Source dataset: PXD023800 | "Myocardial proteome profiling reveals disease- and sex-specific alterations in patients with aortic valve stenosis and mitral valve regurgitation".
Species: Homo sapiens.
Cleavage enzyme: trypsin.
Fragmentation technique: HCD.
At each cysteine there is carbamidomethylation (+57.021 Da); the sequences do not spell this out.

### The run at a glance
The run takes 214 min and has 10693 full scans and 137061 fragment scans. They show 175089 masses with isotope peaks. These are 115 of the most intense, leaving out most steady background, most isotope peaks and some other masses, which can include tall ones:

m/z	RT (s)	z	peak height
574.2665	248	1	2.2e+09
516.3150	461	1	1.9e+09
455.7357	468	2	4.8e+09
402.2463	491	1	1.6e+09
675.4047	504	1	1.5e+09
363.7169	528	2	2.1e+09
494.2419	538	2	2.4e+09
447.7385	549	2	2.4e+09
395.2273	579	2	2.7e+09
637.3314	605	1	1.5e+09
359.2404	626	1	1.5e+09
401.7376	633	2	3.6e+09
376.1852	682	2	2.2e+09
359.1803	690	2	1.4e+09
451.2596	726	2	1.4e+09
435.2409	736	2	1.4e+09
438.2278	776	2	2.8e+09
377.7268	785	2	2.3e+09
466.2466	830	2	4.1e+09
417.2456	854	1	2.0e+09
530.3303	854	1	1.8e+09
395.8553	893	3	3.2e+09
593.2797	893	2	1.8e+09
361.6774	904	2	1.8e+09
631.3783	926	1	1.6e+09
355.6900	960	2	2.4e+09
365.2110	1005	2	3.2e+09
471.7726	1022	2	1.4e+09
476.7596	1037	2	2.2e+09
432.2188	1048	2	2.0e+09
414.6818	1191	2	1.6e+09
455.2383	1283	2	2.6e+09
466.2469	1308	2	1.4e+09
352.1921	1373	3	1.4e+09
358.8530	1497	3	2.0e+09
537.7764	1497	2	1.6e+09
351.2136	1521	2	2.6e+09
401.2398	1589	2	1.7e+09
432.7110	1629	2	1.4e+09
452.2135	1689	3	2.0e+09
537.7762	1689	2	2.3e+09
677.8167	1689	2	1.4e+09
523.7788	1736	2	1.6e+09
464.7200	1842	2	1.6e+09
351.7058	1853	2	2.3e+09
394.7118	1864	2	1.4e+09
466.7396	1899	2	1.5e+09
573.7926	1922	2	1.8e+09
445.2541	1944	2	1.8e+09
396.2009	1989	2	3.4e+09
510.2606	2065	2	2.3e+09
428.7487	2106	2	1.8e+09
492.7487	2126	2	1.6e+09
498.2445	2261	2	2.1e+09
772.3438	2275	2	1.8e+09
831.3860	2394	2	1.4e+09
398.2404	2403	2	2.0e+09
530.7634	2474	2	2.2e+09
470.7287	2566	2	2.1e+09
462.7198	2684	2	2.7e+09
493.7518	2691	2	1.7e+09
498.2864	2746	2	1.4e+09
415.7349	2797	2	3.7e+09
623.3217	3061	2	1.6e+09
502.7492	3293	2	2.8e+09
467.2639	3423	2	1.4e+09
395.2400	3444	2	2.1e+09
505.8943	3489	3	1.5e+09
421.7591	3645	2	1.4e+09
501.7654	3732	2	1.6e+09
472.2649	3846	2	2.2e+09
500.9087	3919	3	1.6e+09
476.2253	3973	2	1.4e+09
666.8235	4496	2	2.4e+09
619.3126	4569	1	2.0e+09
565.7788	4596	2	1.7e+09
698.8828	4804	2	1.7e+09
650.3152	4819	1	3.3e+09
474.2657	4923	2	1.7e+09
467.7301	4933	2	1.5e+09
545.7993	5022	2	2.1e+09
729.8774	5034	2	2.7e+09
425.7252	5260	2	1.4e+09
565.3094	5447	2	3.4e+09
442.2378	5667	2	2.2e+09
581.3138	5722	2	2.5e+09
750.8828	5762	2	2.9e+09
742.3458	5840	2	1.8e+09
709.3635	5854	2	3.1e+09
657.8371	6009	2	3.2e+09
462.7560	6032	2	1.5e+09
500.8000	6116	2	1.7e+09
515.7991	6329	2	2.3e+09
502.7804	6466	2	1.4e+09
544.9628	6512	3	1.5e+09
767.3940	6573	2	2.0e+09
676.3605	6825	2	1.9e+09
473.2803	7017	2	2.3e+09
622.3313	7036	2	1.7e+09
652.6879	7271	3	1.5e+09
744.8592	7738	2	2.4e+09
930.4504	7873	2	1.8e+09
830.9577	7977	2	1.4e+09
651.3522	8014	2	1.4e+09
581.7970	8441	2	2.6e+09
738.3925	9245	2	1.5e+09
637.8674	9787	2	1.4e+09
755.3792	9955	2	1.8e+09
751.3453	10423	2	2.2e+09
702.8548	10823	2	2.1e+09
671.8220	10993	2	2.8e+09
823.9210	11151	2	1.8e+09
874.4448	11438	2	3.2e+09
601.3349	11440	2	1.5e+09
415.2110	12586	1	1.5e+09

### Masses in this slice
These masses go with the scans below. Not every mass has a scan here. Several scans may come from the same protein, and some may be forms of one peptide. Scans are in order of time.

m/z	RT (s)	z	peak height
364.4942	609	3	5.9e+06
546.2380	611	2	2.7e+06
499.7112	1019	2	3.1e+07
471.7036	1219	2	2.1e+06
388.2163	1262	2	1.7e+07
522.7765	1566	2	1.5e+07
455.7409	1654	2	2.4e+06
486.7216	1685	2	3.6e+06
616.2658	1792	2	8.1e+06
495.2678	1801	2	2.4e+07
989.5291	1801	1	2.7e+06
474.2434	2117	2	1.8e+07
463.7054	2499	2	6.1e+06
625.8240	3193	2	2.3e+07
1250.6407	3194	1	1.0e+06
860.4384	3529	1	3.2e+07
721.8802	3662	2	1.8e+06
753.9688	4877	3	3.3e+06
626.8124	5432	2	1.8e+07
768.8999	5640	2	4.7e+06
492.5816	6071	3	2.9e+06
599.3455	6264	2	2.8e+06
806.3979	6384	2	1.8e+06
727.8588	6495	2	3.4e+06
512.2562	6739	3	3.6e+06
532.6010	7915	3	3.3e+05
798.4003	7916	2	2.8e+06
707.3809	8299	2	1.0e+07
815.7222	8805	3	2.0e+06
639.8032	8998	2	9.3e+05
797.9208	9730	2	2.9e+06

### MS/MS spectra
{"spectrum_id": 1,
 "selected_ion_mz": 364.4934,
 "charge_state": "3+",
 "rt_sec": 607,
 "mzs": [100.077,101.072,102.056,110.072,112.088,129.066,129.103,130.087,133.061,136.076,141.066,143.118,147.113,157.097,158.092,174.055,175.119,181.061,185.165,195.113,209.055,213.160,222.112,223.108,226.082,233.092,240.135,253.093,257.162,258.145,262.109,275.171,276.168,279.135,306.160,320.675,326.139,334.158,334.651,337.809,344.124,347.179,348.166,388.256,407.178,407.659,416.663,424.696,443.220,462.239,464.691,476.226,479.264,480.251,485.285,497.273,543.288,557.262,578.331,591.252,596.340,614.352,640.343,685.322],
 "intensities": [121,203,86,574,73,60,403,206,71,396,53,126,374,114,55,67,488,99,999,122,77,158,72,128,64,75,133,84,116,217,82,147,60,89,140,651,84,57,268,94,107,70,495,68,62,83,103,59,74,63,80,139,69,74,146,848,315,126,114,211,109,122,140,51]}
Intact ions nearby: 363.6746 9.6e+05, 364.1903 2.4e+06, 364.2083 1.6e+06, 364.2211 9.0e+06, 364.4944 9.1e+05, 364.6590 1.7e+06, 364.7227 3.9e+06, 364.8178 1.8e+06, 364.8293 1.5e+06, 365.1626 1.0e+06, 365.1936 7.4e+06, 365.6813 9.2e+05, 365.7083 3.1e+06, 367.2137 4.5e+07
Putative peptide: ENYQNHMR, 0.99
Assignments:
| m/z | ion |
|---|---|
| 175.119 | y1 |
| 306.160 | y2 |
| 443.220 | y3 |
| 222.112 | y3 2+ |
| 557.262 | y4 |
| 279.135 | y4 2+ |
| 685.322 | y5 |
| 424.696 | y6 2+ |
| 158.092 | y1-NH3 |
| 334.651 | y5-NH3 2+ |
| 226.082 | b2-H2O |
| 102.056 | a1 |
| 101.072 | imm. Q |
| 110.072 | imm. H |
| 112.088 | imm. R-NH3 |
| 136.076 | imm. Y |

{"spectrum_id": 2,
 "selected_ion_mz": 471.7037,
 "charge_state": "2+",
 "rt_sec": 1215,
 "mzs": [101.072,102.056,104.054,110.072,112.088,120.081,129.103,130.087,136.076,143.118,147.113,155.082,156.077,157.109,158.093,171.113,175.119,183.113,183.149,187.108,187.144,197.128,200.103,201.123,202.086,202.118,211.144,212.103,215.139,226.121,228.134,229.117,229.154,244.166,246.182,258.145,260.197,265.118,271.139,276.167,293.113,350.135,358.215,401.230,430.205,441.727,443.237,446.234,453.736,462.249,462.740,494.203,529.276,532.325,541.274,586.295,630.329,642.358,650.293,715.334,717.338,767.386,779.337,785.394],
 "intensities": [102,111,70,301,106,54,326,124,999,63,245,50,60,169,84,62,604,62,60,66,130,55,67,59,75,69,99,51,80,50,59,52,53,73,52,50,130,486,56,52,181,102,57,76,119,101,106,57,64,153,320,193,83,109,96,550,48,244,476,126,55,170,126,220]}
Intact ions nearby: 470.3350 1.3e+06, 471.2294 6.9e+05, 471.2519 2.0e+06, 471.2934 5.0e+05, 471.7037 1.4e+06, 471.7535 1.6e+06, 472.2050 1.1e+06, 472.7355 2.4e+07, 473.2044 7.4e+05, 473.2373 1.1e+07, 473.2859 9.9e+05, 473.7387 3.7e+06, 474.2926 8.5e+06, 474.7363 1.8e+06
Putative peptide: YEGVGM[Oxidation]DR, 0.99
Assignments:
| m/z | ion |
|---|---|
| 175.119 | y1 |
| 494.203 | y4 |
| 650.293 | y6 |
| 779.337 | y7 |
| 293.113 | b2 |
| 350.135 | b3 |
| 157.109 | y1-H2O |
| 158.093 | y1-NH3 |
| 430.205 | y4-CH4SO |
| 529.276 | y5-CH4SO |
| 586.295 | y6-CH4SO |
| 715.334 | y7-CH4SO |
| 265.118 | a2 |
| 102.056 | imm. E |
| 104.054 | imm. M |
| 112.088 | imm. R-NH3 |
| 136.076 | imm. Y |
Further peaks fit a co-eluting peptide: RPFPPGDR, charge 2, m/z 471.25; its peaks: b3 401.230, y5 541.274, b7 767.386, y7 785.394

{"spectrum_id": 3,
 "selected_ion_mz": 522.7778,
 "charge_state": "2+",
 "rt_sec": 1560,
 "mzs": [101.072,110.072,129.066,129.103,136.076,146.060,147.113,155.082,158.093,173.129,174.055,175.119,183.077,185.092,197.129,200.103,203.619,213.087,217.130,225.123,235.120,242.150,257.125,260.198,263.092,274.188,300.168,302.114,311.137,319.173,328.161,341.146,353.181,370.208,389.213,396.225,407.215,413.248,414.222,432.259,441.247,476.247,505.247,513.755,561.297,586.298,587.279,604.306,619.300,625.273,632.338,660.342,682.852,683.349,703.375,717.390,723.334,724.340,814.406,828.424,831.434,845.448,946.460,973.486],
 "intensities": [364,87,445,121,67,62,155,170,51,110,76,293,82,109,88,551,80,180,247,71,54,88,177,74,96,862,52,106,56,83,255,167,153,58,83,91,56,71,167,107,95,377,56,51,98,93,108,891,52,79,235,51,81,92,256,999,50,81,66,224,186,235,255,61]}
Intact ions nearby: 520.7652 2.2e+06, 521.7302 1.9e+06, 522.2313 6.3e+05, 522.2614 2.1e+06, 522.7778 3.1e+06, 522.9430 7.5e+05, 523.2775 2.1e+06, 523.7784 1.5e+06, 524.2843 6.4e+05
Putative peptide: AGAQLQSDVR, 0.99
Assignments:
| m/z | ion |
|---|---|
| 175.119 | y1 |
| 274.188 | y2 |
| 389.213 | y3 |
| 476.247 | y4 |
| 604.306 | y5 |
| 717.390 | y6 |
| 845.448 | y7 |
| 129.066 | b2 |
| 200.103 | b3 |
| 328.161 | b4 |
| 441.247 | b5 |
| 158.093 | y1-NH3 |
| 586.298 | y5-H2O |
| 587.279 | y5-NH3 |
| 828.424 | y7-NH3 |
| 414.222 | y7-H2O 2+ |
| 311.137 | b4-NH3 |
| 101.072 | a2 |
| 300.168 | a4 |
| 413.248 | a5 |
| 242.150 | QL internal |
| 257.125 | GAQ internal |
| 370.208 | QLQ internal |

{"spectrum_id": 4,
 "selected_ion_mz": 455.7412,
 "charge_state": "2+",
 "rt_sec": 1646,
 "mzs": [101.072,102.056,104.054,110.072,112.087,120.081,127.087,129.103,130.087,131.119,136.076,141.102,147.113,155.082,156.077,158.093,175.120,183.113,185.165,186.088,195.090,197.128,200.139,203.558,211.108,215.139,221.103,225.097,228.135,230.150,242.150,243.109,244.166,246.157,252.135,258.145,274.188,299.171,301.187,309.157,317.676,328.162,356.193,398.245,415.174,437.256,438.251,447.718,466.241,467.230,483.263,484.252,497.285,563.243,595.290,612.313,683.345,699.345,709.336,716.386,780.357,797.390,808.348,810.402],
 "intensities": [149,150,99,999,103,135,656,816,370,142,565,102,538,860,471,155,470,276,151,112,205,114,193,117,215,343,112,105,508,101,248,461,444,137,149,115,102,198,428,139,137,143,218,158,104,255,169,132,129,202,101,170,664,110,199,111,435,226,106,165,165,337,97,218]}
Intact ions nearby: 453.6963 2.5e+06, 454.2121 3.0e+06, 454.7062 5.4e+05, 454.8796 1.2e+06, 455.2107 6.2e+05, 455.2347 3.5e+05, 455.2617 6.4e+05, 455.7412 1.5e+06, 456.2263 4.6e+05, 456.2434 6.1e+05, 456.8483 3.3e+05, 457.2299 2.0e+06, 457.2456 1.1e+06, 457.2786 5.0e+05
Putative peptide: INAQQLSH, 0.99
Assignments:
| m/z | ion |
|---|---|
| 156.077 | y1 |
| 243.109 | y2 |
| 356.193 | y3 |
| 484.252 | y4 |
| 612.313 | y5 |
| 683.345 | y6 |
| 797.390 | y7 |
| 228.135 | b2 |
| 299.171 | b3 |
| 225.097 | y2-H2O |
| 466.241 | y4-H2O |
| 467.230 | y4-NH3 |
| 595.290 | y5-NH3 |
| 780.357 | y7-NH3 |
| 211.108 | b2-NH3 |
| 200.139 | a2 |
| 328.162 | AQQ internal |
| 101.072 | imm. Q |
| 110.072 | imm. H |

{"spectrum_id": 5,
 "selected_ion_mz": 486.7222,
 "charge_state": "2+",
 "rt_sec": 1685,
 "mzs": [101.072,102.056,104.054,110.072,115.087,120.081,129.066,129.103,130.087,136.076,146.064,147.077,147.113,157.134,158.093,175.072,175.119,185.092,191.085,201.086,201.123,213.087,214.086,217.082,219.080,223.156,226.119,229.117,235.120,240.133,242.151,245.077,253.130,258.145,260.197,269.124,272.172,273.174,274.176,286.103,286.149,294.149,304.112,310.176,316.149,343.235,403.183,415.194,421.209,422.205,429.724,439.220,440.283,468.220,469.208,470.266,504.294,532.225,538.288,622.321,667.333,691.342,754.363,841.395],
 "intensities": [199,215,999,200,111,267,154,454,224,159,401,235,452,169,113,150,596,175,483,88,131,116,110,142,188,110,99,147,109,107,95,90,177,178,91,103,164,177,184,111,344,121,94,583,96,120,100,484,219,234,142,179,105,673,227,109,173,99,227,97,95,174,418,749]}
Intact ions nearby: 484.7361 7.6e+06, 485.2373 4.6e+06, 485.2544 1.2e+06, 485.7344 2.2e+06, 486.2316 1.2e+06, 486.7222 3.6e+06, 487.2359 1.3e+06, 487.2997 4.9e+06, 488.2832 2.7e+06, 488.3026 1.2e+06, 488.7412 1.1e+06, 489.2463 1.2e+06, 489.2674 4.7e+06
Putative peptide: MSSEVEYK, 0.99
Assignments:
| m/z | ion |
|---|---|
| 147.113 | y1 |
| 310.176 | y2 |
| 439.220 | y3 |
| 538.288 | y4 |
| 667.333 | y5 |
| 754.363 | y6 |
| 841.395 | y7 |
| 219.080 | b2 |
| 129.103 | y1-H2O |
| 130.087 | y1-NH3 |
| 421.209 | y3-H2O |
| 191.085 | a2 |
| 286.103 | SSE-H2O internal |
| 304.112 | SSE internal |
| 316.149 | SEV internal |
| 403.183 | SSEV internal |
| 102.056 | imm. E |
| 104.054 | imm. M |
| 136.076 | imm. Y |

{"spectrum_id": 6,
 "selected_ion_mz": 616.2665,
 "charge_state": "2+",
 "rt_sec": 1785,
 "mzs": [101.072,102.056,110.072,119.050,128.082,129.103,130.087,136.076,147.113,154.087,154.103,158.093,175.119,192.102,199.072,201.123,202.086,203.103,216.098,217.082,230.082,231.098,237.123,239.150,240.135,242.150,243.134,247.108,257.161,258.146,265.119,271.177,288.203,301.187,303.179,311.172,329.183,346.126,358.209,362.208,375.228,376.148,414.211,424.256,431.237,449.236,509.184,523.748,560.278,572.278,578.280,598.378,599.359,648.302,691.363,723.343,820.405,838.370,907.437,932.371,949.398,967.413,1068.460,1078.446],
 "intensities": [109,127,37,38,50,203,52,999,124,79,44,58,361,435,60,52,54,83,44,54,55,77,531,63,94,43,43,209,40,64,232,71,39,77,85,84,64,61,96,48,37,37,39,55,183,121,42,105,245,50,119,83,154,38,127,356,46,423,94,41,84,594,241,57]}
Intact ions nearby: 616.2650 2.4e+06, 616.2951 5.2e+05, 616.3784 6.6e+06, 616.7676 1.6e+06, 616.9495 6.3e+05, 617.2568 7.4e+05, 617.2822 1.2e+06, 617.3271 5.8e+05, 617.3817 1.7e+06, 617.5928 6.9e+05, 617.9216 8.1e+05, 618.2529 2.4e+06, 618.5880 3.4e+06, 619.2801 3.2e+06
Putative peptide: YTEDYEQQR, 0.99
Assignments:
| m/z | ion |
|---|---|
| 175.119 | y1 |
| 303.179 | y2 |
| 431.237 | y3 |
| 560.278 | y4 |
| 723.343 | y5 |
| 838.370 | y6 |
| 967.413 | y7 |
| 1068.460 | y8 |
| 265.119 | b2 |
| 509.184 | b4 |
| 158.093 | y1-NH3 |
| 414.211 | y3-NH3 |
| 949.398 | y7-H2O |
| 247.108 | b2-H2O |
| 376.148 | b3-H2O |
| 237.123 | a2 |
| 203.103 | TE-CO internal |
| 231.098 | TE internal |
| 346.126 | TED internal |
| 101.072 | imm. Q |
| 102.056 | imm. E |
| 136.076 | imm. Y |

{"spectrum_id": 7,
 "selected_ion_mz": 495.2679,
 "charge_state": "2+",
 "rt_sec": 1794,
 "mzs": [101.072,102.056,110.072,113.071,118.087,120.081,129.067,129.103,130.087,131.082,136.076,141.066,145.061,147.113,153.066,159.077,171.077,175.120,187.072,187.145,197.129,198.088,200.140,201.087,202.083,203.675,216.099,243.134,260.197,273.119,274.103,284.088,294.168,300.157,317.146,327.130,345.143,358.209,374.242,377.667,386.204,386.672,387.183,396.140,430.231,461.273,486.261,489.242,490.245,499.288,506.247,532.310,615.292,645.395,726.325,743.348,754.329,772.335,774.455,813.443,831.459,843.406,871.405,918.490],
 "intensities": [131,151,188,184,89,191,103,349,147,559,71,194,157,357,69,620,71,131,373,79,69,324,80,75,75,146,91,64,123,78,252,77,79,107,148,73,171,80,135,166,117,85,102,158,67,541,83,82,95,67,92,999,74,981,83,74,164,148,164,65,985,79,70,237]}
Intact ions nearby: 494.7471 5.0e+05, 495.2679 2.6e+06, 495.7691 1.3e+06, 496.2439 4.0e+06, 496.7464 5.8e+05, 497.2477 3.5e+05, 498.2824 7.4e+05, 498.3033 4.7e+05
Putative peptide: ASGELASNIK, 0.99
Assignments:
| m/z | ion |
|---|---|
| 147.113 | y1 |
| 260.197 | y2 |
| 374.242 | y3 |
| 461.273 | y4 |
| 532.310 | y5 |
| 645.395 | y6 |
| 831.459 | y8 |
| 918.490 | y9 |
| 159.077 | b2 |
| 216.099 | b3 |
| 345.143 | b4 |
| 129.103 | y1-H2O |
| 130.087 | y1-NH3 |
| 813.443 | y8-H2O |
| 141.066 | b2-H2O |
| 198.088 | b3-H2O |
| 327.130 | b4-H2O |
| 131.082 | a2 |
| 317.146 | a4 |
| 486.261 | precursor-H2O 2+ |
| 145.061 | SG internal |
| 187.072 | GE internal |
| 202.083 | SN internal |
| 243.134 | EL internal |
| 273.119 | ASN internal |
| 274.103 | SGE internal |
| 300.157 | GEL internal |
| 386.204 | LASN internal |
| 102.056 | imm. E |

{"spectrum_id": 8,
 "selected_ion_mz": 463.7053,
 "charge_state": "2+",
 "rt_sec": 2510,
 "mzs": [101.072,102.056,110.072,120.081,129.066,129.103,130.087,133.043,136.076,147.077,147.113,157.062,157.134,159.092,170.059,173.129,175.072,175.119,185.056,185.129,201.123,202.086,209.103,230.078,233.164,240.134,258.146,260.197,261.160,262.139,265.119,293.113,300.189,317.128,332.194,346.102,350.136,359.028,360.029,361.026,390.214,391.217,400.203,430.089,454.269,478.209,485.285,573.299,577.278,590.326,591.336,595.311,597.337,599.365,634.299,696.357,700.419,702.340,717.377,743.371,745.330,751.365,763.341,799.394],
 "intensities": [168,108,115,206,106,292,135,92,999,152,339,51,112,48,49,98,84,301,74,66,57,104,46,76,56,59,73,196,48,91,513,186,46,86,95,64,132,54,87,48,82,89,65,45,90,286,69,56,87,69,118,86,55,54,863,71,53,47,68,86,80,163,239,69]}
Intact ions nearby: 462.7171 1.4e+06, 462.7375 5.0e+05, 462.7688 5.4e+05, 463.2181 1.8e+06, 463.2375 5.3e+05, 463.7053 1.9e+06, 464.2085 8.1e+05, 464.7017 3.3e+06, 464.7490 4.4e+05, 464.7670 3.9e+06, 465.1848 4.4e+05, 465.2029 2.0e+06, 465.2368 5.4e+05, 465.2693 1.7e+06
Compared with scan 2, this peptide measures about 16.00 Da lighter. Shared peaks include that scan's b2, b3 and y1. Moved by the same mass: that scan's y4 to 478.209, y6 to 634.299, y7 to 763.341.
Putative peptide: YEGVGMDR, 0.99
Assignments:
| m/z | ion |
|---|---|
| 175.119 | y1 |
| 478.209 | y4 |
| 577.278 | y5 |
| 634.299 | y6 |
| 763.341 | y7 |
| 293.113 | b2 |
| 350.136 | b3 |
| 745.330 | y7-H2O |
| 265.119 | a2 |
| 102.056 | imm. E |
| 136.076 | imm. Y |

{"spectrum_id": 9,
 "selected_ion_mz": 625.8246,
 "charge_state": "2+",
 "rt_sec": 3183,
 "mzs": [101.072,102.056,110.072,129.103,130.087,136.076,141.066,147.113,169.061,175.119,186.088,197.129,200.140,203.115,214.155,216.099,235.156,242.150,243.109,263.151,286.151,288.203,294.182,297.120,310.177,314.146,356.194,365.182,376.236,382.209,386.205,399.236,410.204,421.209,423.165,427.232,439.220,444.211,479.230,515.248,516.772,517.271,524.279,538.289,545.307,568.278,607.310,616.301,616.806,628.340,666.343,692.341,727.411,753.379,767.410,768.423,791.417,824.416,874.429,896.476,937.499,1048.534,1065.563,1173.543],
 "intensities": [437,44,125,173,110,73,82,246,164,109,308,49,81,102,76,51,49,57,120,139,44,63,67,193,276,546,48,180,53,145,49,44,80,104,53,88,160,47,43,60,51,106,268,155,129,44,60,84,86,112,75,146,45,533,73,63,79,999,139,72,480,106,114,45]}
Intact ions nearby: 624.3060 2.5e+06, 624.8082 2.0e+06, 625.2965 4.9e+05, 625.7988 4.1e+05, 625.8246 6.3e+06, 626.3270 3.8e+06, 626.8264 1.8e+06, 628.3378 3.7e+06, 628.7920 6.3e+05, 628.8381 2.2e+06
Putative peptide: ANQLASQVEYK, 0.99
Assignments:
| m/z | ion |
|---|---|
| 147.113 | y1 |
| 310.177 | y2 |
| 439.220 | y3 |
| 538.289 | y4 |
| 666.343 | y5 |
| 753.379 | y6 |
| 824.416 | y7 |
| 937.499 | y8 |
| 1065.563 | y9 |
| 186.088 | b2 |
| 314.146 | b3 |
| 427.232 | b4 |
| 129.103 | y1-H2O |
| 130.087 | y1-NH3 |
| 421.209 | y3-H2O |
| 1048.534 | y9-NH3 |
| 524.279 | y9-H2O 2+ |
| 169.061 | b2-NH3 |
| 297.120 | b3-NH3 |
| 410.204 | b4-NH3 |
| 568.278 | b6-NH3 |
| 286.151 | a3 |
| 399.236 | a4 |
| 214.155 | QL-CO internal |
| 216.099 | SQ internal |
| 242.150 | QL internal |
| 243.109 | NQ internal |
| 356.194 | NQL internal |
| 386.205 | ASQV internal |
| 444.211 | SQVE internal |
| 101.072 | imm. Q |
| 102.056 | imm. E |
| 136.076 | imm. Y |

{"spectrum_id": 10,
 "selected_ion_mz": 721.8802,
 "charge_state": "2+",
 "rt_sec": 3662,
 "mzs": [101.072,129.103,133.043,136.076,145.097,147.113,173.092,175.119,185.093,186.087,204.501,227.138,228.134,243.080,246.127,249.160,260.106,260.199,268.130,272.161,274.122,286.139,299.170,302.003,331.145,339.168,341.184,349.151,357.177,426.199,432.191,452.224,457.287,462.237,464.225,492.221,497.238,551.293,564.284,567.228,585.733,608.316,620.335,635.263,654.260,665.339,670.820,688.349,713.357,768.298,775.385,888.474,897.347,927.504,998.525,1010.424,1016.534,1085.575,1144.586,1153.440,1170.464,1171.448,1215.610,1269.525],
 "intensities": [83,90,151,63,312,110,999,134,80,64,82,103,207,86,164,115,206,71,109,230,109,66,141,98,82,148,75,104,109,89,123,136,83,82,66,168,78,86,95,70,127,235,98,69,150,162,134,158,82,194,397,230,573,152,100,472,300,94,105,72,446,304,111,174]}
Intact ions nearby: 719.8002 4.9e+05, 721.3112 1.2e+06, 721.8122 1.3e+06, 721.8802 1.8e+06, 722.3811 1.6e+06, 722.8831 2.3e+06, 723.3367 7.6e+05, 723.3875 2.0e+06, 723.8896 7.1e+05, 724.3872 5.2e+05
Against scan 4, the neutral mass is about 532.28 Da heavier. Recurring here: that scan's b2 and b3. Shifted by that mass: that scan's y1 to 688.349 (y5 here), y2 to 775.385 (y6 here), y3 to 888.474 (y7 here), y4 to 1016.534 (y8 here), y5 to 1144.586 (y9 here).
Putative peptide: INAQQLSHVNYR, 0.99
Assignments:
| m/z | ion |
|---|---|
| 175.119 | y1 |
| 452.224 | y3 |
| 551.293 | y4 |
| 688.349 | y5 |
| 775.385 | y6 |
| 888.474 | y7 |
| 1016.534 | y8 |
| 1144.586 | y9 |
| 1215.610 | y10 |
| 608.316 | y10 2+ |
| 665.339 | y11 2+ |
| 228.134 | b2 |
| 299.170 | b3 |
| 998.525 | y8-H2O |
| 564.284 | y9-NH3 2+ |
| 713.357 | precursor-NH3 2+ |
| 101.072 | imm. Q |
| 136.076 | imm. Y |

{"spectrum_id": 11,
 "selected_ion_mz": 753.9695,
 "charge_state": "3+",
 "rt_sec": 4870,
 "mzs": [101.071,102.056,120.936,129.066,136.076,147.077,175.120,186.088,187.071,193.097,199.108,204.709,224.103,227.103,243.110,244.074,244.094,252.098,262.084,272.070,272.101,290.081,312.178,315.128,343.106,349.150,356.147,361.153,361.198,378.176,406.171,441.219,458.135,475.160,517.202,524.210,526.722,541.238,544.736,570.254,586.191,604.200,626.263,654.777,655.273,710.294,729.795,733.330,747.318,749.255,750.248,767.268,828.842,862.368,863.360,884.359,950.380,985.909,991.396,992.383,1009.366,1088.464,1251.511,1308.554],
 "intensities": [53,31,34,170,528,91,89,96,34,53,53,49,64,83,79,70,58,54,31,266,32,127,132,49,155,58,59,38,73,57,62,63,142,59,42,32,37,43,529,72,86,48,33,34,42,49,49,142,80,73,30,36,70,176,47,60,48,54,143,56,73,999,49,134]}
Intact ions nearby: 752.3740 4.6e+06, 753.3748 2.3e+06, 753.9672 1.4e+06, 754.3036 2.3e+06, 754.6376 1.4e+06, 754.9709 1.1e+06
Putative peptide: ECADQYGQGYPEEYEEHR, 0.99
Assignments:
| m/z | ion |
|---|---|
| 175.120 | y1 |
| 312.178 | y2 |
| 441.219 | y3 |
| 570.254 | y4 |
| 733.330 | y5 |
| 862.368 | y6 |
| 991.396 | y7 |
| 1088.464 | y8 |
| 544.736 | y8 2+ |
| 1251.511 | y9 |
| 626.263 | y9 2+ |
| 1308.554 | y10 |
| 654.777 | y10 2+ |
| 747.318 | y12 2+ |
| 828.842 | y13 2+ |
| 950.380 | y15 2+ |
| 985.909 | y16 2+ |
| 290.081 | b2 |
| 604.200 | b5 |
| 767.268 | b6 |
| 1009.366 | b9 |
| 710.294 | y11-NH3 2+ |
| 884.359 | y14-NH3 2+ |
| 272.070 | b2-H2O |
| 343.106 | b3-H2O |
| 458.135 | b4-H2O |
| 586.191 | b5-H2O |
| 749.255 | b6-H2O |
| 750.248 | b6-NH3 |
| 102.056 | a1 |
| 262.084 | a2 |
| 186.088 | GQ internal |
| 187.071 | AD internal |
| 199.108 | PE-CO internal |
| 227.103 | PE internal |
| 243.110 | GQG internal |
| 244.094 | DQ internal |
| 315.128 | ADQ internal |
| 349.150 | QYG internal |
| 356.147 | PEE internal |
| 406.171 | YGQG internal |
| 475.160 | CADQ internal |
| 101.071 | imm. Q |
| 136.076 | imm. Y |
| 655.273 | y10 2+ isotope |

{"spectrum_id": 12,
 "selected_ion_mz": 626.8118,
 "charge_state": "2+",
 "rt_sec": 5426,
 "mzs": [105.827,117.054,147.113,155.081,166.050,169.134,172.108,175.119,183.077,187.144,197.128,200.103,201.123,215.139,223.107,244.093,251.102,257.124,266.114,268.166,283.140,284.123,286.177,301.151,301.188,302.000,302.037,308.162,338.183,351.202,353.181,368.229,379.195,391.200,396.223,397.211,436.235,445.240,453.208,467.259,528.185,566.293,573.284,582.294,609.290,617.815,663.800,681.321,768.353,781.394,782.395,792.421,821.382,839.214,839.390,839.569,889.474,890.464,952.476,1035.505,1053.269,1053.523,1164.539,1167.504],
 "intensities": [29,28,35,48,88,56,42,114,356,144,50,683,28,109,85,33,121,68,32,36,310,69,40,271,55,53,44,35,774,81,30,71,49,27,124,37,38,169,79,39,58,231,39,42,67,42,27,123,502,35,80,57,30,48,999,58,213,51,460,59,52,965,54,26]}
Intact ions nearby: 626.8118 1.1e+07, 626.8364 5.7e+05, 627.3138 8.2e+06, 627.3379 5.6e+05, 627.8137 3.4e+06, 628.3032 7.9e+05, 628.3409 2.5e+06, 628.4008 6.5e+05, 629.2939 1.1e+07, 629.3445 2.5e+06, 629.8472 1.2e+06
Putative peptide: AQTLASDLDYR, 0.99
Assignments:
| m/z | ion |
|---|---|
| 175.119 | y1 |
| 338.183 | y2 |
| 453.208 | y3 |
| 566.293 | y4 |
| 681.321 | y5 |
| 768.353 | y6 |
| 839.390 | y7 |
| 952.476 | y8 |
| 1053.523 | y9 |
| 200.103 | b2 |
| 301.151 | b3 |
| 821.382 | y7-H2O |
| 1035.505 | y9-H2O |
| 582.294 | y10-H2O 2+ |
| 183.077 | b2-NH3 |
| 283.140 | b3-H2O |
| 284.123 | b3-NH3 |
| 396.223 | b4-H2O |
| 397.211 | b4-NH3 |
| 467.259 | b5-H2O |
| 172.108 | a2 |
| 187.144 | TL-CO internal |
| 197.128 | TL-H2O internal |
| 215.139 | TL internal |
| 268.166 | TLA-H2O internal |
| 286.177 | TLA internal |

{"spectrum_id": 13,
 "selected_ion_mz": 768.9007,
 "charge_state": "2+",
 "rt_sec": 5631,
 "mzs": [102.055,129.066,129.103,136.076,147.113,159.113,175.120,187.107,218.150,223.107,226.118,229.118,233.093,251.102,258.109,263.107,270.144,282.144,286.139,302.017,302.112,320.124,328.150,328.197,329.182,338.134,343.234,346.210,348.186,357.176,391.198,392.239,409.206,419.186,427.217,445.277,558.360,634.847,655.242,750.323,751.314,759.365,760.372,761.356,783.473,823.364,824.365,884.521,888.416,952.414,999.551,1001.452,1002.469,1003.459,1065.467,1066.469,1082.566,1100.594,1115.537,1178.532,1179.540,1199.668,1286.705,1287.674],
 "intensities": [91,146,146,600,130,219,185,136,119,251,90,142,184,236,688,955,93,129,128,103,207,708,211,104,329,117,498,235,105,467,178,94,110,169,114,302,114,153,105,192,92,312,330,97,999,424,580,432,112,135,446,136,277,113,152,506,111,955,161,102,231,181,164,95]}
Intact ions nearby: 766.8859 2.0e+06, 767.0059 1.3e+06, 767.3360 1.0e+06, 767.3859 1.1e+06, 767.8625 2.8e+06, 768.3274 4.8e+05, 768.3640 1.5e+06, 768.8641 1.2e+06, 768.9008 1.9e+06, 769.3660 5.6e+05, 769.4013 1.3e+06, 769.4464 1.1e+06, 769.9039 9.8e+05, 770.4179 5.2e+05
Putative peptide: YSSVTDTPQIVQAK, 0.99
Assignments:
| m/z | ion |
|---|---|
| 147.113 | y1 |
| 218.150 | y2 |
| 346.210 | y3 |
| 445.277 | y4 |
| 558.360 | y5 |
| 783.473 | y7 |
| 392.239 | y7 2+ |
| 884.521 | y8 |
| 999.551 | y9 |
| 1100.594 | y10 |
| 1199.668 | y11 |
| 1286.705 | y12 |
| 251.102 | b2 |
| 338.134 | b3 |
| 129.103 | y1-H2O |
| 328.197 | y3-H2O |
| 329.182 | y3-NH3 |
| 634.847 | y12-H2O 2+ |
| 233.093 | b2-H2O |
| 320.124 | b3-H2O |
| 223.107 | a2 |
| 159.113 | SV-CO internal |
| 187.107 | SV internal |
| 226.118 | PQ internal |
| 136.076 | imm. Y |
Further peaks fit a co-eluting peptide: AGEVINQPM[Oxidation]MMAAR, charge 2, m/z 767.86; its peaks: b2 129.066, y1 175.120, b3 258.109, b4 357.176, y7 823.364, y9 1065.467

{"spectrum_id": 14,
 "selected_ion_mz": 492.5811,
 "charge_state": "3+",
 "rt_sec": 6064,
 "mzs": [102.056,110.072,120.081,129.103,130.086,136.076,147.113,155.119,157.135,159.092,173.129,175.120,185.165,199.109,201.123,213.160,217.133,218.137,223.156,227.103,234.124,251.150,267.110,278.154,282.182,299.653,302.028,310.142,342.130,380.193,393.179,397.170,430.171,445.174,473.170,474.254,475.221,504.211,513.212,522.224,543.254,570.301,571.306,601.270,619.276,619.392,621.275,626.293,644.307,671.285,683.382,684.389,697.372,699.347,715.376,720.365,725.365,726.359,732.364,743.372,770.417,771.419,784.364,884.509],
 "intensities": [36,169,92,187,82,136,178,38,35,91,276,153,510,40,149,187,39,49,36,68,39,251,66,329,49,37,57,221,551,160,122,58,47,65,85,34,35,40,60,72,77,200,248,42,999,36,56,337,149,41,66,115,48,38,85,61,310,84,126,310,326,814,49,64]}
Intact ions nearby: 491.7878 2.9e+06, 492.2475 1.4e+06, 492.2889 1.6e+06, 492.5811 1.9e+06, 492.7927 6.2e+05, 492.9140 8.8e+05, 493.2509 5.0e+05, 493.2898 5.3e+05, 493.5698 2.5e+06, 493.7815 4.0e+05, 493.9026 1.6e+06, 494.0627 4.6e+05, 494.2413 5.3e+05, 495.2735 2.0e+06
Putative peptide: LHEYTVLPEDMK via the M+1 peak, 0.99
Assignments:
| m/z | ion |
|---|---|
| 147.113 | y1 |
| 278.154 | y2 |
| 393.179 | y3 |
| 522.224 | y4 |
| 619.276 | y5 |
| 310.142 | y5 2+ |
| 732.364 | y6 |
| 251.150 | b2 |
| 380.193 | b3 |
| 543.254 | b4 |
| 644.307 | b5 |
| 743.372 | b6 |
| 129.103 | y1-H2O |
| 130.086 | y1-NH3 |
| 504.211 | y4-H2O |
| 601.270 | y5-H2O |
| 626.293 | b5-H2O |
| 725.365 | b6-H2O |
| 223.156 | a2 |
| 715.376 | a6 |
| 173.129 | TV-CO internal |
| 185.165 | VL-CO internal |
| 199.109 | PE-CO internal |
| 201.123 | TV internal |
| 213.160 | VL internal |
| 227.103 | PE internal |
| 267.110 | HE internal |
| 342.130 | PED internal |
| 430.171 | HEY internal |
| 473.170 | PEDM internal |
| 102.056 | imm. E |
| 110.072 | imm. H |
| 136.076 | imm. Y |

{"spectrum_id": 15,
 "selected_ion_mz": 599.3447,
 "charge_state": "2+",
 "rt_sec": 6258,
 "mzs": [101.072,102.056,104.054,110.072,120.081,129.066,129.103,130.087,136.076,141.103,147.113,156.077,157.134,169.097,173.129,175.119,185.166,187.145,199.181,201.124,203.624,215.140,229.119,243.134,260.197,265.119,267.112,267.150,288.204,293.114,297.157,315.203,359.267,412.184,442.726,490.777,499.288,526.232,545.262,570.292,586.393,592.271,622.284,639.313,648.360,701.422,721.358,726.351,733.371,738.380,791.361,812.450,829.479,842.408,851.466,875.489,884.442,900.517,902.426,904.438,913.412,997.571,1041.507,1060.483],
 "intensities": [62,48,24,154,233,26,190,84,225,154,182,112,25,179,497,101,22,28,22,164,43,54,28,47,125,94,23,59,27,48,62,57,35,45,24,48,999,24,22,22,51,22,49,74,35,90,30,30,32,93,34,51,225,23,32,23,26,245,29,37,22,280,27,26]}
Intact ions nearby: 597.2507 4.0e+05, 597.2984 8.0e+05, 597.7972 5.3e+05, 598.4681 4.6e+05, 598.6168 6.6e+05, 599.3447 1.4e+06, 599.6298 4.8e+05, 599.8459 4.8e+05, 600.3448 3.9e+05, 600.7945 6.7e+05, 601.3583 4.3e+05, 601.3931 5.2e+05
Putative peptide: SLPAQDNLVLK, 0.99
Assignments:
| m/z | ion |
|---|---|
| 147.113 | y1 |
| 260.197 | y2 |
| 359.267 | y3 |
| 586.393 | y5 |
| 701.422 | y6 |
| 829.479 | y7 |
| 900.517 | y8 |
| 997.571 | y9 |
| 499.288 | y9 2+ |
| 201.124 | b2 |
| 129.103 | y1-H2O |
| 130.087 | y1-NH3 |
| 812.450 | y7-NH3 |
| 490.777 | y9-NH3 2+ |
| 173.129 | a2 |
| 141.103 | PA-CO internal |
| 169.097 | PA internal |
| 297.157 | PAQ internal |
| 412.184 | PAQD internal |
| 639.313 | PAQDNL internal |
| 101.072 | imm. Q |

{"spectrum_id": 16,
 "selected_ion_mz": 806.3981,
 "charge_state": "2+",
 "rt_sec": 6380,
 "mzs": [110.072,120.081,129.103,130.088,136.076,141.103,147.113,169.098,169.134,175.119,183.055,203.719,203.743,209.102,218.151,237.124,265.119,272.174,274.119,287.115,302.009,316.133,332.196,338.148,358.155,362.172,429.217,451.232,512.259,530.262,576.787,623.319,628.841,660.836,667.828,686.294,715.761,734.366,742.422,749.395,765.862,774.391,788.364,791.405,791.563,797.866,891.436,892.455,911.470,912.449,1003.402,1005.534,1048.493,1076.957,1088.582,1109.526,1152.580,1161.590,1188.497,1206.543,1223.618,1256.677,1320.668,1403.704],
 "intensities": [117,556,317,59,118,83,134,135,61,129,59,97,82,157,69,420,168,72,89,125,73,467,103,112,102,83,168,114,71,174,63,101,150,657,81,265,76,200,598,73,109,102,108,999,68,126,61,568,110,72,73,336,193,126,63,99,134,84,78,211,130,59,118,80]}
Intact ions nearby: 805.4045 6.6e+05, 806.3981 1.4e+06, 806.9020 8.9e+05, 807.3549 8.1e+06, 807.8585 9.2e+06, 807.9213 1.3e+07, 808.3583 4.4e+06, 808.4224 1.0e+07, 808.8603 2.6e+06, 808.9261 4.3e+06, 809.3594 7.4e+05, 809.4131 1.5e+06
Putative peptide: GSFPAM[Oxidation]ITPAYQNAK, 0.99
Assignments:
| m/z | ion |
|---|---|
| 147.113 | y1 |
| 218.151 | y2 |
| 332.196 | y3 |
| 623.319 | y5 |
| 791.405 | y7 |
| 892.455 | y8 |
| 1005.534 | y9 |
| 1152.580 | y10 |
| 576.787 | y10 2+ |
| 1223.618 | y11 |
| 1320.668 | y12 |
| 660.836 | y12 2+ |
| 734.366 | y13 2+ |
| 129.103 | y1-H2O |
| 130.088 | y1-NH3 |
| 774.391 | y7-NH3 |
| 1088.582 | y10-CH4SO |
| 628.841 | y12-CH4SO 2+ |
| 274.119 | b3-H2O |
| 141.103 | PA-CO internal |
| 169.098 | PA internal |
| 316.133 | PAM[Oxidation] internal |
| 429.217 | PAM[Oxidation]I internal |
| 530.262 | PAM[Oxidation]IT internal |
| 120.081 | imm. F |
| 136.076 | imm. Y |

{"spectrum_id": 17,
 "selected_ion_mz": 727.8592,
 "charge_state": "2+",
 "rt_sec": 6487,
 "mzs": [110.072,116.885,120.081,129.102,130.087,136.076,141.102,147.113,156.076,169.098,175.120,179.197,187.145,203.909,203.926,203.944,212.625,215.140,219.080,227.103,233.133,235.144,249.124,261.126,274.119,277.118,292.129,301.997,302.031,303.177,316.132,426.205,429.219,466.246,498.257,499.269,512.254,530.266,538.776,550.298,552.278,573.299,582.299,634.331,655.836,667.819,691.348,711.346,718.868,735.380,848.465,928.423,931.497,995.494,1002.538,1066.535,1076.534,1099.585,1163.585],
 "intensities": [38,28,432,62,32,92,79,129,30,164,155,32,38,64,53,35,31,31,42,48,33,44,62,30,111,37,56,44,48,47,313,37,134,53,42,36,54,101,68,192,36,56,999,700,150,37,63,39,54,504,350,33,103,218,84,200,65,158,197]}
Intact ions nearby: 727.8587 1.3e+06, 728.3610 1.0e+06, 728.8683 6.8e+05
Putative peptide: GSFPAM[Oxidation]ITPAYQR, 0.99
Assignments:
| m/z | ion |
|---|---|
| 175.120 | y1 |
| 303.177 | y2 |
| 466.246 | y3 |
| 634.331 | y5 |
| 735.380 | y6 |
| 848.465 | y7 |
| 995.494 | y8 |
| 498.257 | y8 2+ |
| 1066.535 | y9 |
| 1163.585 | y10 |
| 582.299 | y10 2+ |
| 655.836 | y11 2+ |
| 292.129 | b3 |
| 931.497 | y8-CH4SO |
| 1002.538 | y9-CH4SO |
| 1099.585 | y10-CH4SO |
| 550.298 | y10-CH4SO 2+ |
| 573.299 | y10-H2O 2+ |
| 274.119 | b3-H2O |
| 141.102 | PA-CO internal |
| 169.098 | PA internal |
| 187.145 | IT-CO internal |
| 215.140 | IT internal |
| 219.080 | AM[Oxidation] internal |
| 233.133 | M[Oxidation]I-CO internal |
| 261.126 | M[Oxidation]I internal |
| 316.132 | PAM[Oxidation] internal |
| 429.219 | PAM[Oxidation]I internal |
| 530.266 | PAM[Oxidation]IT internal |
| 120.081 | imm. F |
| 136.076 | imm. Y |

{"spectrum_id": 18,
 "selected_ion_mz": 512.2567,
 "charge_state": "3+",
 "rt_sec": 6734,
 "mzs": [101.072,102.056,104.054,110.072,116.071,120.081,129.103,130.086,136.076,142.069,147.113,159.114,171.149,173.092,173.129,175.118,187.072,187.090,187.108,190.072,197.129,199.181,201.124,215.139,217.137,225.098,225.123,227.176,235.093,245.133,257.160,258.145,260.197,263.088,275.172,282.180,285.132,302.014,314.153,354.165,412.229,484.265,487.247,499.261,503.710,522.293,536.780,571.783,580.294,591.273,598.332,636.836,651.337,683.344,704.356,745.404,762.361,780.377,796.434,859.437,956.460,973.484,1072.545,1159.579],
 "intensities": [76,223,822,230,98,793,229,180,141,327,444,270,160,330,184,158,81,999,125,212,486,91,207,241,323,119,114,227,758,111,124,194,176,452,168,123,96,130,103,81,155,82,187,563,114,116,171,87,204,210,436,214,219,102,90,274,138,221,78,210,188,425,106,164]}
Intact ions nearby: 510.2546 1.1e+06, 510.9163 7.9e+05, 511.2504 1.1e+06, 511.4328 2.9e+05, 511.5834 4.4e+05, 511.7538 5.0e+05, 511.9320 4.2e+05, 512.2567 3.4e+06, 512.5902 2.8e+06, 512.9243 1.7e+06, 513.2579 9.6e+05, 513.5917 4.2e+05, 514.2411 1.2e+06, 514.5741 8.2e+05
Putative peptide: MMLSVNNFVSHQK, 0.99
Assignments:
| m/z | ion |
|---|---|
| 147.113 | y1 |
| 275.172 | y2 |
| 412.229 | y3 |
| 499.261 | y4 |
| 598.332 | y5 |
| 745.404 | y6 |
| 859.437 | y7 |
| 973.484 | y8 |
| 487.247 | y8 2+ |
| 1072.545 | y9 |
| 536.780 | y9 2+ |
| 1159.579 | y10 |
| 580.294 | y10 2+ |
| 636.836 | y11 2+ |
| 263.088 | b2 |
| 129.103 | y1-H2O |
| 130.086 | y1-NH3 |
| 257.160 | y2-H2O |
| 258.145 | y2-NH3 |
| 956.460 | y8-NH3 |
| 571.783 | y10-NH3 2+ |
| 235.093 | a2 |
| 159.114 | SV-CO internal |
| 173.129 | LS-CO internal |
| 187.108 | SV internal |
| 201.124 | LS internal |
| 217.137 | ML-CO internal |
| 225.098 | SH internal |
| 245.133 | ML internal |
| 101.072 | imm. Q |
| 104.054 | imm. M |
| 110.072 | imm. H |
| 120.081 | imm. F |

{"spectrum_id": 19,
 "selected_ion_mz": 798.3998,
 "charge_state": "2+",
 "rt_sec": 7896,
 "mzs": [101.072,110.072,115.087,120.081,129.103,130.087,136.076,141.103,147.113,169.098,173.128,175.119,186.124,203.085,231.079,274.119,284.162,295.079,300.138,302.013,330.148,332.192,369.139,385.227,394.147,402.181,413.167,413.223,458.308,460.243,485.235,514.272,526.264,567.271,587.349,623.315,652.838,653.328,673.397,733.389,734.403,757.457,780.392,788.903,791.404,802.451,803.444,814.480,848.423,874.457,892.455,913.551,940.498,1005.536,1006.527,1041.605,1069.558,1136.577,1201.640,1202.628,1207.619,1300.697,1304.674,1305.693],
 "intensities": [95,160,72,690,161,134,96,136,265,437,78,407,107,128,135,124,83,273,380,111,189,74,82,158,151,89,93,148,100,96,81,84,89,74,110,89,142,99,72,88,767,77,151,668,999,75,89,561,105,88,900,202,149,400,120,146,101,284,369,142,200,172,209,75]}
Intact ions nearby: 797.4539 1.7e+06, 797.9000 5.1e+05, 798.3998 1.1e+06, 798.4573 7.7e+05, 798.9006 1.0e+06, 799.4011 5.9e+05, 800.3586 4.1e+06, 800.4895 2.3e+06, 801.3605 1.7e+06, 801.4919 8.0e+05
Relative to scan 16, this peptide measures about 16.00 Da lighter. The peaks in common include that scan's y1, y3, y5, y7, y8 and y9. Shifted by that mass, divided by the ion's charge: that scan's y10 to 1136.577, y11 to 1207.619, y12 to 1304.674, y12 2+ to 652.838.
Putative peptide: GSFPAMITPAYQNAK, 0.99
Assignments:
| m/z | ion |
|---|---|
| 147.113 | y1 |
| 332.192 | y3 |
| 623.315 | y5 |
| 791.404 | y7 |
| 892.455 | y8 |
| 1005.536 | y9 |
| 1136.577 | y10 |
| 1207.619 | y11 |
| 1304.674 | y12 |
| 652.838 | y12 2+ |
| 129.103 | y1-H2O |
| 130.087 | y1-NH3 |
| 274.119 | b3-H2O |
| 300.138 | PAM internal |
| 413.223 | PAMI internal |
| 514.272 | PAMIT internal |
| 101.072 | imm. Q |
| 120.081 | imm. F |
| 136.076 | imm. Y |

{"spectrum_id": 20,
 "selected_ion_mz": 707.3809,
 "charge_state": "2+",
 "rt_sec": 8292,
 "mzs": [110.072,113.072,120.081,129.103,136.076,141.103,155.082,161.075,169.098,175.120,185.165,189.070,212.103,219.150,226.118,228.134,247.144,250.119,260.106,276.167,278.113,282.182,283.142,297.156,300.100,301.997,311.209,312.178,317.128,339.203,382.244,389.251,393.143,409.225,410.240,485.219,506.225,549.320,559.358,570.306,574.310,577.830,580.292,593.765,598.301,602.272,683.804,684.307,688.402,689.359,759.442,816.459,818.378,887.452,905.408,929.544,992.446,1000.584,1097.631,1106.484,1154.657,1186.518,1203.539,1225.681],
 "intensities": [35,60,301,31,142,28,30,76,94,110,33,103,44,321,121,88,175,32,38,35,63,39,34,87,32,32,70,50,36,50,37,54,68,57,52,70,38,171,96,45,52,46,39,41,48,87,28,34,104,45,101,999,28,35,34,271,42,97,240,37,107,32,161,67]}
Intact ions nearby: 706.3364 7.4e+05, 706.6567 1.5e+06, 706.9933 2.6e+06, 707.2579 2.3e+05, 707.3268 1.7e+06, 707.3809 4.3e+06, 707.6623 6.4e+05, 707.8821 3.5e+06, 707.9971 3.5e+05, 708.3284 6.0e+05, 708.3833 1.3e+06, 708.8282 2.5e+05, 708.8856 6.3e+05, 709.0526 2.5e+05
Putative peptide: GMAGPAIGAEGILTR, 0.99
Assignments:
| m/z | ion |
|---|---|
| 175.120 | y1 |
| 276.167 | y2 |
| 389.251 | y3 |
| 559.358 | y5 |
| 688.402 | y6 |
| 759.442 | y7 |
| 816.459 | y8 |
| 929.544 | y9 |
| 1000.584 | y10 |
| 1097.631 | y11 |
| 549.320 | y11 2+ |
| 1154.657 | y12 |
| 577.830 | y12 2+ |
| 1225.681 | y13 |
| 189.070 | b2 |
| 260.106 | b3 |
| 317.128 | b4 |
| 485.219 | b6 |
| 598.301 | b7 |
| 580.292 | b7-H2O |
| 161.075 | a2 |
| 570.306 | a7 |
| 141.103 | PA-CO internal |
| 155.082 | GP internal |
| 169.098 | PA internal |
| 226.118 | AGP internal |
| 282.182 | PAI internal |
| 297.156 | AGPA internal |
| 339.203 | GPAI internal |
| 410.240 | PAIGA internal |
Further peaks fit a co-eluting peptide: FVINYDYPNSSEDYVHR, charge 3, m/z 706.66; its peaks: b2 247.144, y2 312.178, y4 574.310, y6 818.378, y7 905.408, y8 992.446, y9 1106.484, y10 1203.539

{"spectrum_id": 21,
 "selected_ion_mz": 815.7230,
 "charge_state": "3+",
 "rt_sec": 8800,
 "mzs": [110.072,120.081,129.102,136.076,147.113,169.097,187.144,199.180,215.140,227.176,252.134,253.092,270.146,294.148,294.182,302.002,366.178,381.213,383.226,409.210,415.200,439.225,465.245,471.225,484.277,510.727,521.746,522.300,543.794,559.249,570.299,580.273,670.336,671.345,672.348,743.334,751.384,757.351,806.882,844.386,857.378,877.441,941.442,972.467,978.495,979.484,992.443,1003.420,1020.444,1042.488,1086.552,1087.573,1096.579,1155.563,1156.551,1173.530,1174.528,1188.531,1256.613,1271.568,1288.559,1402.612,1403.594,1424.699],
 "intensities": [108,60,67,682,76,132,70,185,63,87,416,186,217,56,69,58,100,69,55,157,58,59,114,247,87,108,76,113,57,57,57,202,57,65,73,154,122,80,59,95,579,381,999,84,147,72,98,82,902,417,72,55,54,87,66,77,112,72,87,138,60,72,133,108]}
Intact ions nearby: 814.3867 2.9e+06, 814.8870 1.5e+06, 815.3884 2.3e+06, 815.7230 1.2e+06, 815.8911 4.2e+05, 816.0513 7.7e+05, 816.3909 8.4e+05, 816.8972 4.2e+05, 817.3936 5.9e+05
Putative peptide: HDIVDYNYPATLTPSYQTAM[Oxidation]K via the M+1 peak, 0.99
Assignments:
| m/z | ion |
|---|---|
| 147.113 | y1 |
| 294.148 | y2 |
| 757.351 | y6 |
| 844.386 | y7 |
| 941.442 | y8 |
| 471.225 | y8 2+ |
| 1042.488 | y9 |
| 521.746 | y9 2+ |
| 1155.563 | y10 |
| 1256.613 | y11 |
| 1424.699 | y13 |
| 253.092 | b2 |
| 366.178 | b3 |
| 465.245 | b4 |
| 580.273 | b5 |
| 743.334 | b6 |
| 857.378 | b7 |
| 1020.444 | b8 |
| 510.727 | b8 2+ |
| 559.249 | b9 2+ |
| 1188.531 | b10 |
| 129.102 | y1-H2O |
| 877.441 | y8-CH4SO |
| 439.225 | y8-CH4SO 2+ |
| 1003.420 | b8-NH3 |
| 1271.568 | b11-H2O |
| 992.443 | a8 |
| 169.097 | PA internal |
| 187.144 | TL-CO internal |
| 215.140 | TL internal |
| 252.134 | PAT-H2O internal |
| 270.146 | PAT internal |
| 383.226 | PATL internal |
| 484.277 | PATLT internal |
| 110.072 | imm. H |
| 136.076 | imm. Y |

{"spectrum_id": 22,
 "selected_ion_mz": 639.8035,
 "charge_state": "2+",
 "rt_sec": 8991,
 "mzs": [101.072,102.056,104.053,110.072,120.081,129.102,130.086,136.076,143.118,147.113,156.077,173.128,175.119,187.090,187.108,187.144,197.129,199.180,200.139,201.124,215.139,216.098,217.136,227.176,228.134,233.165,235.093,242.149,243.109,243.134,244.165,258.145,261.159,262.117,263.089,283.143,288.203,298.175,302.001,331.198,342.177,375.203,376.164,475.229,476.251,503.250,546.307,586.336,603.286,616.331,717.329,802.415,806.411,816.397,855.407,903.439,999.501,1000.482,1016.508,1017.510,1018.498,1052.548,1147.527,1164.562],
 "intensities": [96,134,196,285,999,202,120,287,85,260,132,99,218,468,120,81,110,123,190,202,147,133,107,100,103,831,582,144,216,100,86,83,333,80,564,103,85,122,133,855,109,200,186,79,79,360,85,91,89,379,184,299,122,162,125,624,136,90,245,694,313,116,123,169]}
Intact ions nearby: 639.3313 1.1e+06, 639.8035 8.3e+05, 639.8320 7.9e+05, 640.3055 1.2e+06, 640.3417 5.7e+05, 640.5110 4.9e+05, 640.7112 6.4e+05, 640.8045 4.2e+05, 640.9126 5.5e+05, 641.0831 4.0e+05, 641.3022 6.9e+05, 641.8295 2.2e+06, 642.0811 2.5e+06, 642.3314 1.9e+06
Compared with scan 18, this peptide measures about 256.16 Da lighter. Recurring here: scan 18's b2. Shifted by that mass: scan 18's y3 to 156.077 (y1 here), y4 to 243.109 (y2 here), y5 to 342.177 (y3 here), y7 to 603.286 (y5 here), y8 to 717.329 (y6 here).
Putative peptide: MMLSVNNFVSH, 0.99
Assignments:
| m/z | ion |
|---|---|
| 156.077 | y1 |
| 243.109 | y2 |
| 342.177 | y3 |
| 603.286 | y5 |
| 717.329 | y6 |
| 816.397 | y7 |
| 903.439 | y8 |
| 1016.508 | y9 |
| 263.089 | b2 |
| 999.501 | y9-NH3 |
| 1018.498 | b9-H2O |
| 235.093 | a2 |
| 376.164 | NNF internal |
| 475.229 | VNNF internal |
| 104.053 | imm. M |
| 110.072 | imm. H |
| 120.081 | imm. F |

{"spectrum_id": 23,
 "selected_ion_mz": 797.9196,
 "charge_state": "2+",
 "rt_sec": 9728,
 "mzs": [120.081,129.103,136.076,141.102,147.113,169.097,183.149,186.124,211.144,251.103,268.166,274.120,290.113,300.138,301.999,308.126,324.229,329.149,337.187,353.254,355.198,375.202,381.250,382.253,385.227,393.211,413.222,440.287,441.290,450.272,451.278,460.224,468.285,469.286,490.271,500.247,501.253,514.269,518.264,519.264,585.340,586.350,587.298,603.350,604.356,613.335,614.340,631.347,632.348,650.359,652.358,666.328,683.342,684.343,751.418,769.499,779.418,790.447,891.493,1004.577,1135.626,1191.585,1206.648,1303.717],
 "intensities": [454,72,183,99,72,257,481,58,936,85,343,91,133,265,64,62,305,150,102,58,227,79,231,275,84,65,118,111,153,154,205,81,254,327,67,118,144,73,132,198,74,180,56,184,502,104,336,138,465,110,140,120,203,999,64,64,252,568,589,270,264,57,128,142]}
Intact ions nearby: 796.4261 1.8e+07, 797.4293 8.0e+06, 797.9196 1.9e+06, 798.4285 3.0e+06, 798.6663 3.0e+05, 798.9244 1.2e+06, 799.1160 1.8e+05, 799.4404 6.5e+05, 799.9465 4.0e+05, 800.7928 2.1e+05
Putative peptide: GSFPAMITPAYQIAK, 0.99
Assignments:
| m/z | ion |
|---|---|
| 147.113 | y1 |
| 790.447 | y7 |
| 891.493 | y8 |
| 1004.577 | y9 |
| 1135.626 | y10 |
| 1206.648 | y11 |
| 1303.717 | y12 |
| 652.358 | y12 2+ |
| 460.224 | b5 |
| 129.103 | y1-H2O |
| 274.120 | b3-H2O |
| 300.138 | PAM internal |
| 413.222 | PAMI internal |
| 514.269 | PAMIT internal |
| 120.081 | imm. F |
| 136.076 | imm. Y |

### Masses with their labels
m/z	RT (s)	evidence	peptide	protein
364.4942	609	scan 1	ENYQNHMR	NRAP
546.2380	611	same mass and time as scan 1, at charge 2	ENYQNHMR	NRAP
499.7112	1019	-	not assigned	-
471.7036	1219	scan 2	YEGVGM[Oxidation]DR	NRAP
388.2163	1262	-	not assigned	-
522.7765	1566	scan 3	AGAQLQSDVR	NRAP
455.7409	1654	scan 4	INAQQLSH	NRAP
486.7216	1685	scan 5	MSSEVEYK	NRAP
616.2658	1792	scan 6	YTEDYEQQR	NRAP
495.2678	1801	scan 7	ASGELASNIK	NRAP
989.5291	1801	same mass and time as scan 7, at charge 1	ASGELASNIK	NRAP
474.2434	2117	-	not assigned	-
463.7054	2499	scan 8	YEGVGMDR	NRAP
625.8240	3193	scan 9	ANQLASQVEYK	NRAP
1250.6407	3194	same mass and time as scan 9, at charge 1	ANQLASQVEYK	NRAP
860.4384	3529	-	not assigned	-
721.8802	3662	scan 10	INAQQLSHVNYR	NRAP
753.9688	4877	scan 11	ECADQYGQGYPEEYEEHR	NRAP
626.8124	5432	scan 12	AQTLASDLDYR	NRAP
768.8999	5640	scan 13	YSSVTDTPQIVQAK	NRAP
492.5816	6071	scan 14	LHEYTVLPEDMK via the M+1 peak	NRAP
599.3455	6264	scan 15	SLPAQDNLVLK	NRAP
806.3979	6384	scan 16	GSFPAM[Oxidation]ITPAYQNAK	NRAP
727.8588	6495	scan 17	GSFPAM[Oxidation]ITPAYQR	NRAP
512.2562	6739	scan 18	MMLSVNNFVSHQK	NRAP
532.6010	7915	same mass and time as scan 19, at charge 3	GSFPAMITPAYQNAK	NRAP
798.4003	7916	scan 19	GSFPAMITPAYQNAK	NRAP
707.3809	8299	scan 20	GMAGPAIGAEGILTR	NRAP
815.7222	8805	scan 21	HDIVDYNYPATLTPSYQTAM[Oxidation]K via the M+1 peak	NRAP
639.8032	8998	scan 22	MMLSVNNFVSH	NRAP
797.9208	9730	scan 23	GSFPAMITPAYQIAK	NRAP

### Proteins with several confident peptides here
- Scans 1, 2, 3, 4, 5, 6, 7, 8, 9, 10, 11, 12, 13, 14, 15, 16, 17, 18, 19, 20, 21, 22 and 23: 21 peptides of Nebulin-related-anchoring protein (NRAP, Q86VF7). These scans cover residues 38-50, 168-180, 184-194, 218-236, 239-253, 274-306, 309-323, 349-359, 410-417, 420-427, 450-470, 488-513, 573-582, 611-618, 643-653 and 656-667 of its 1730 residues.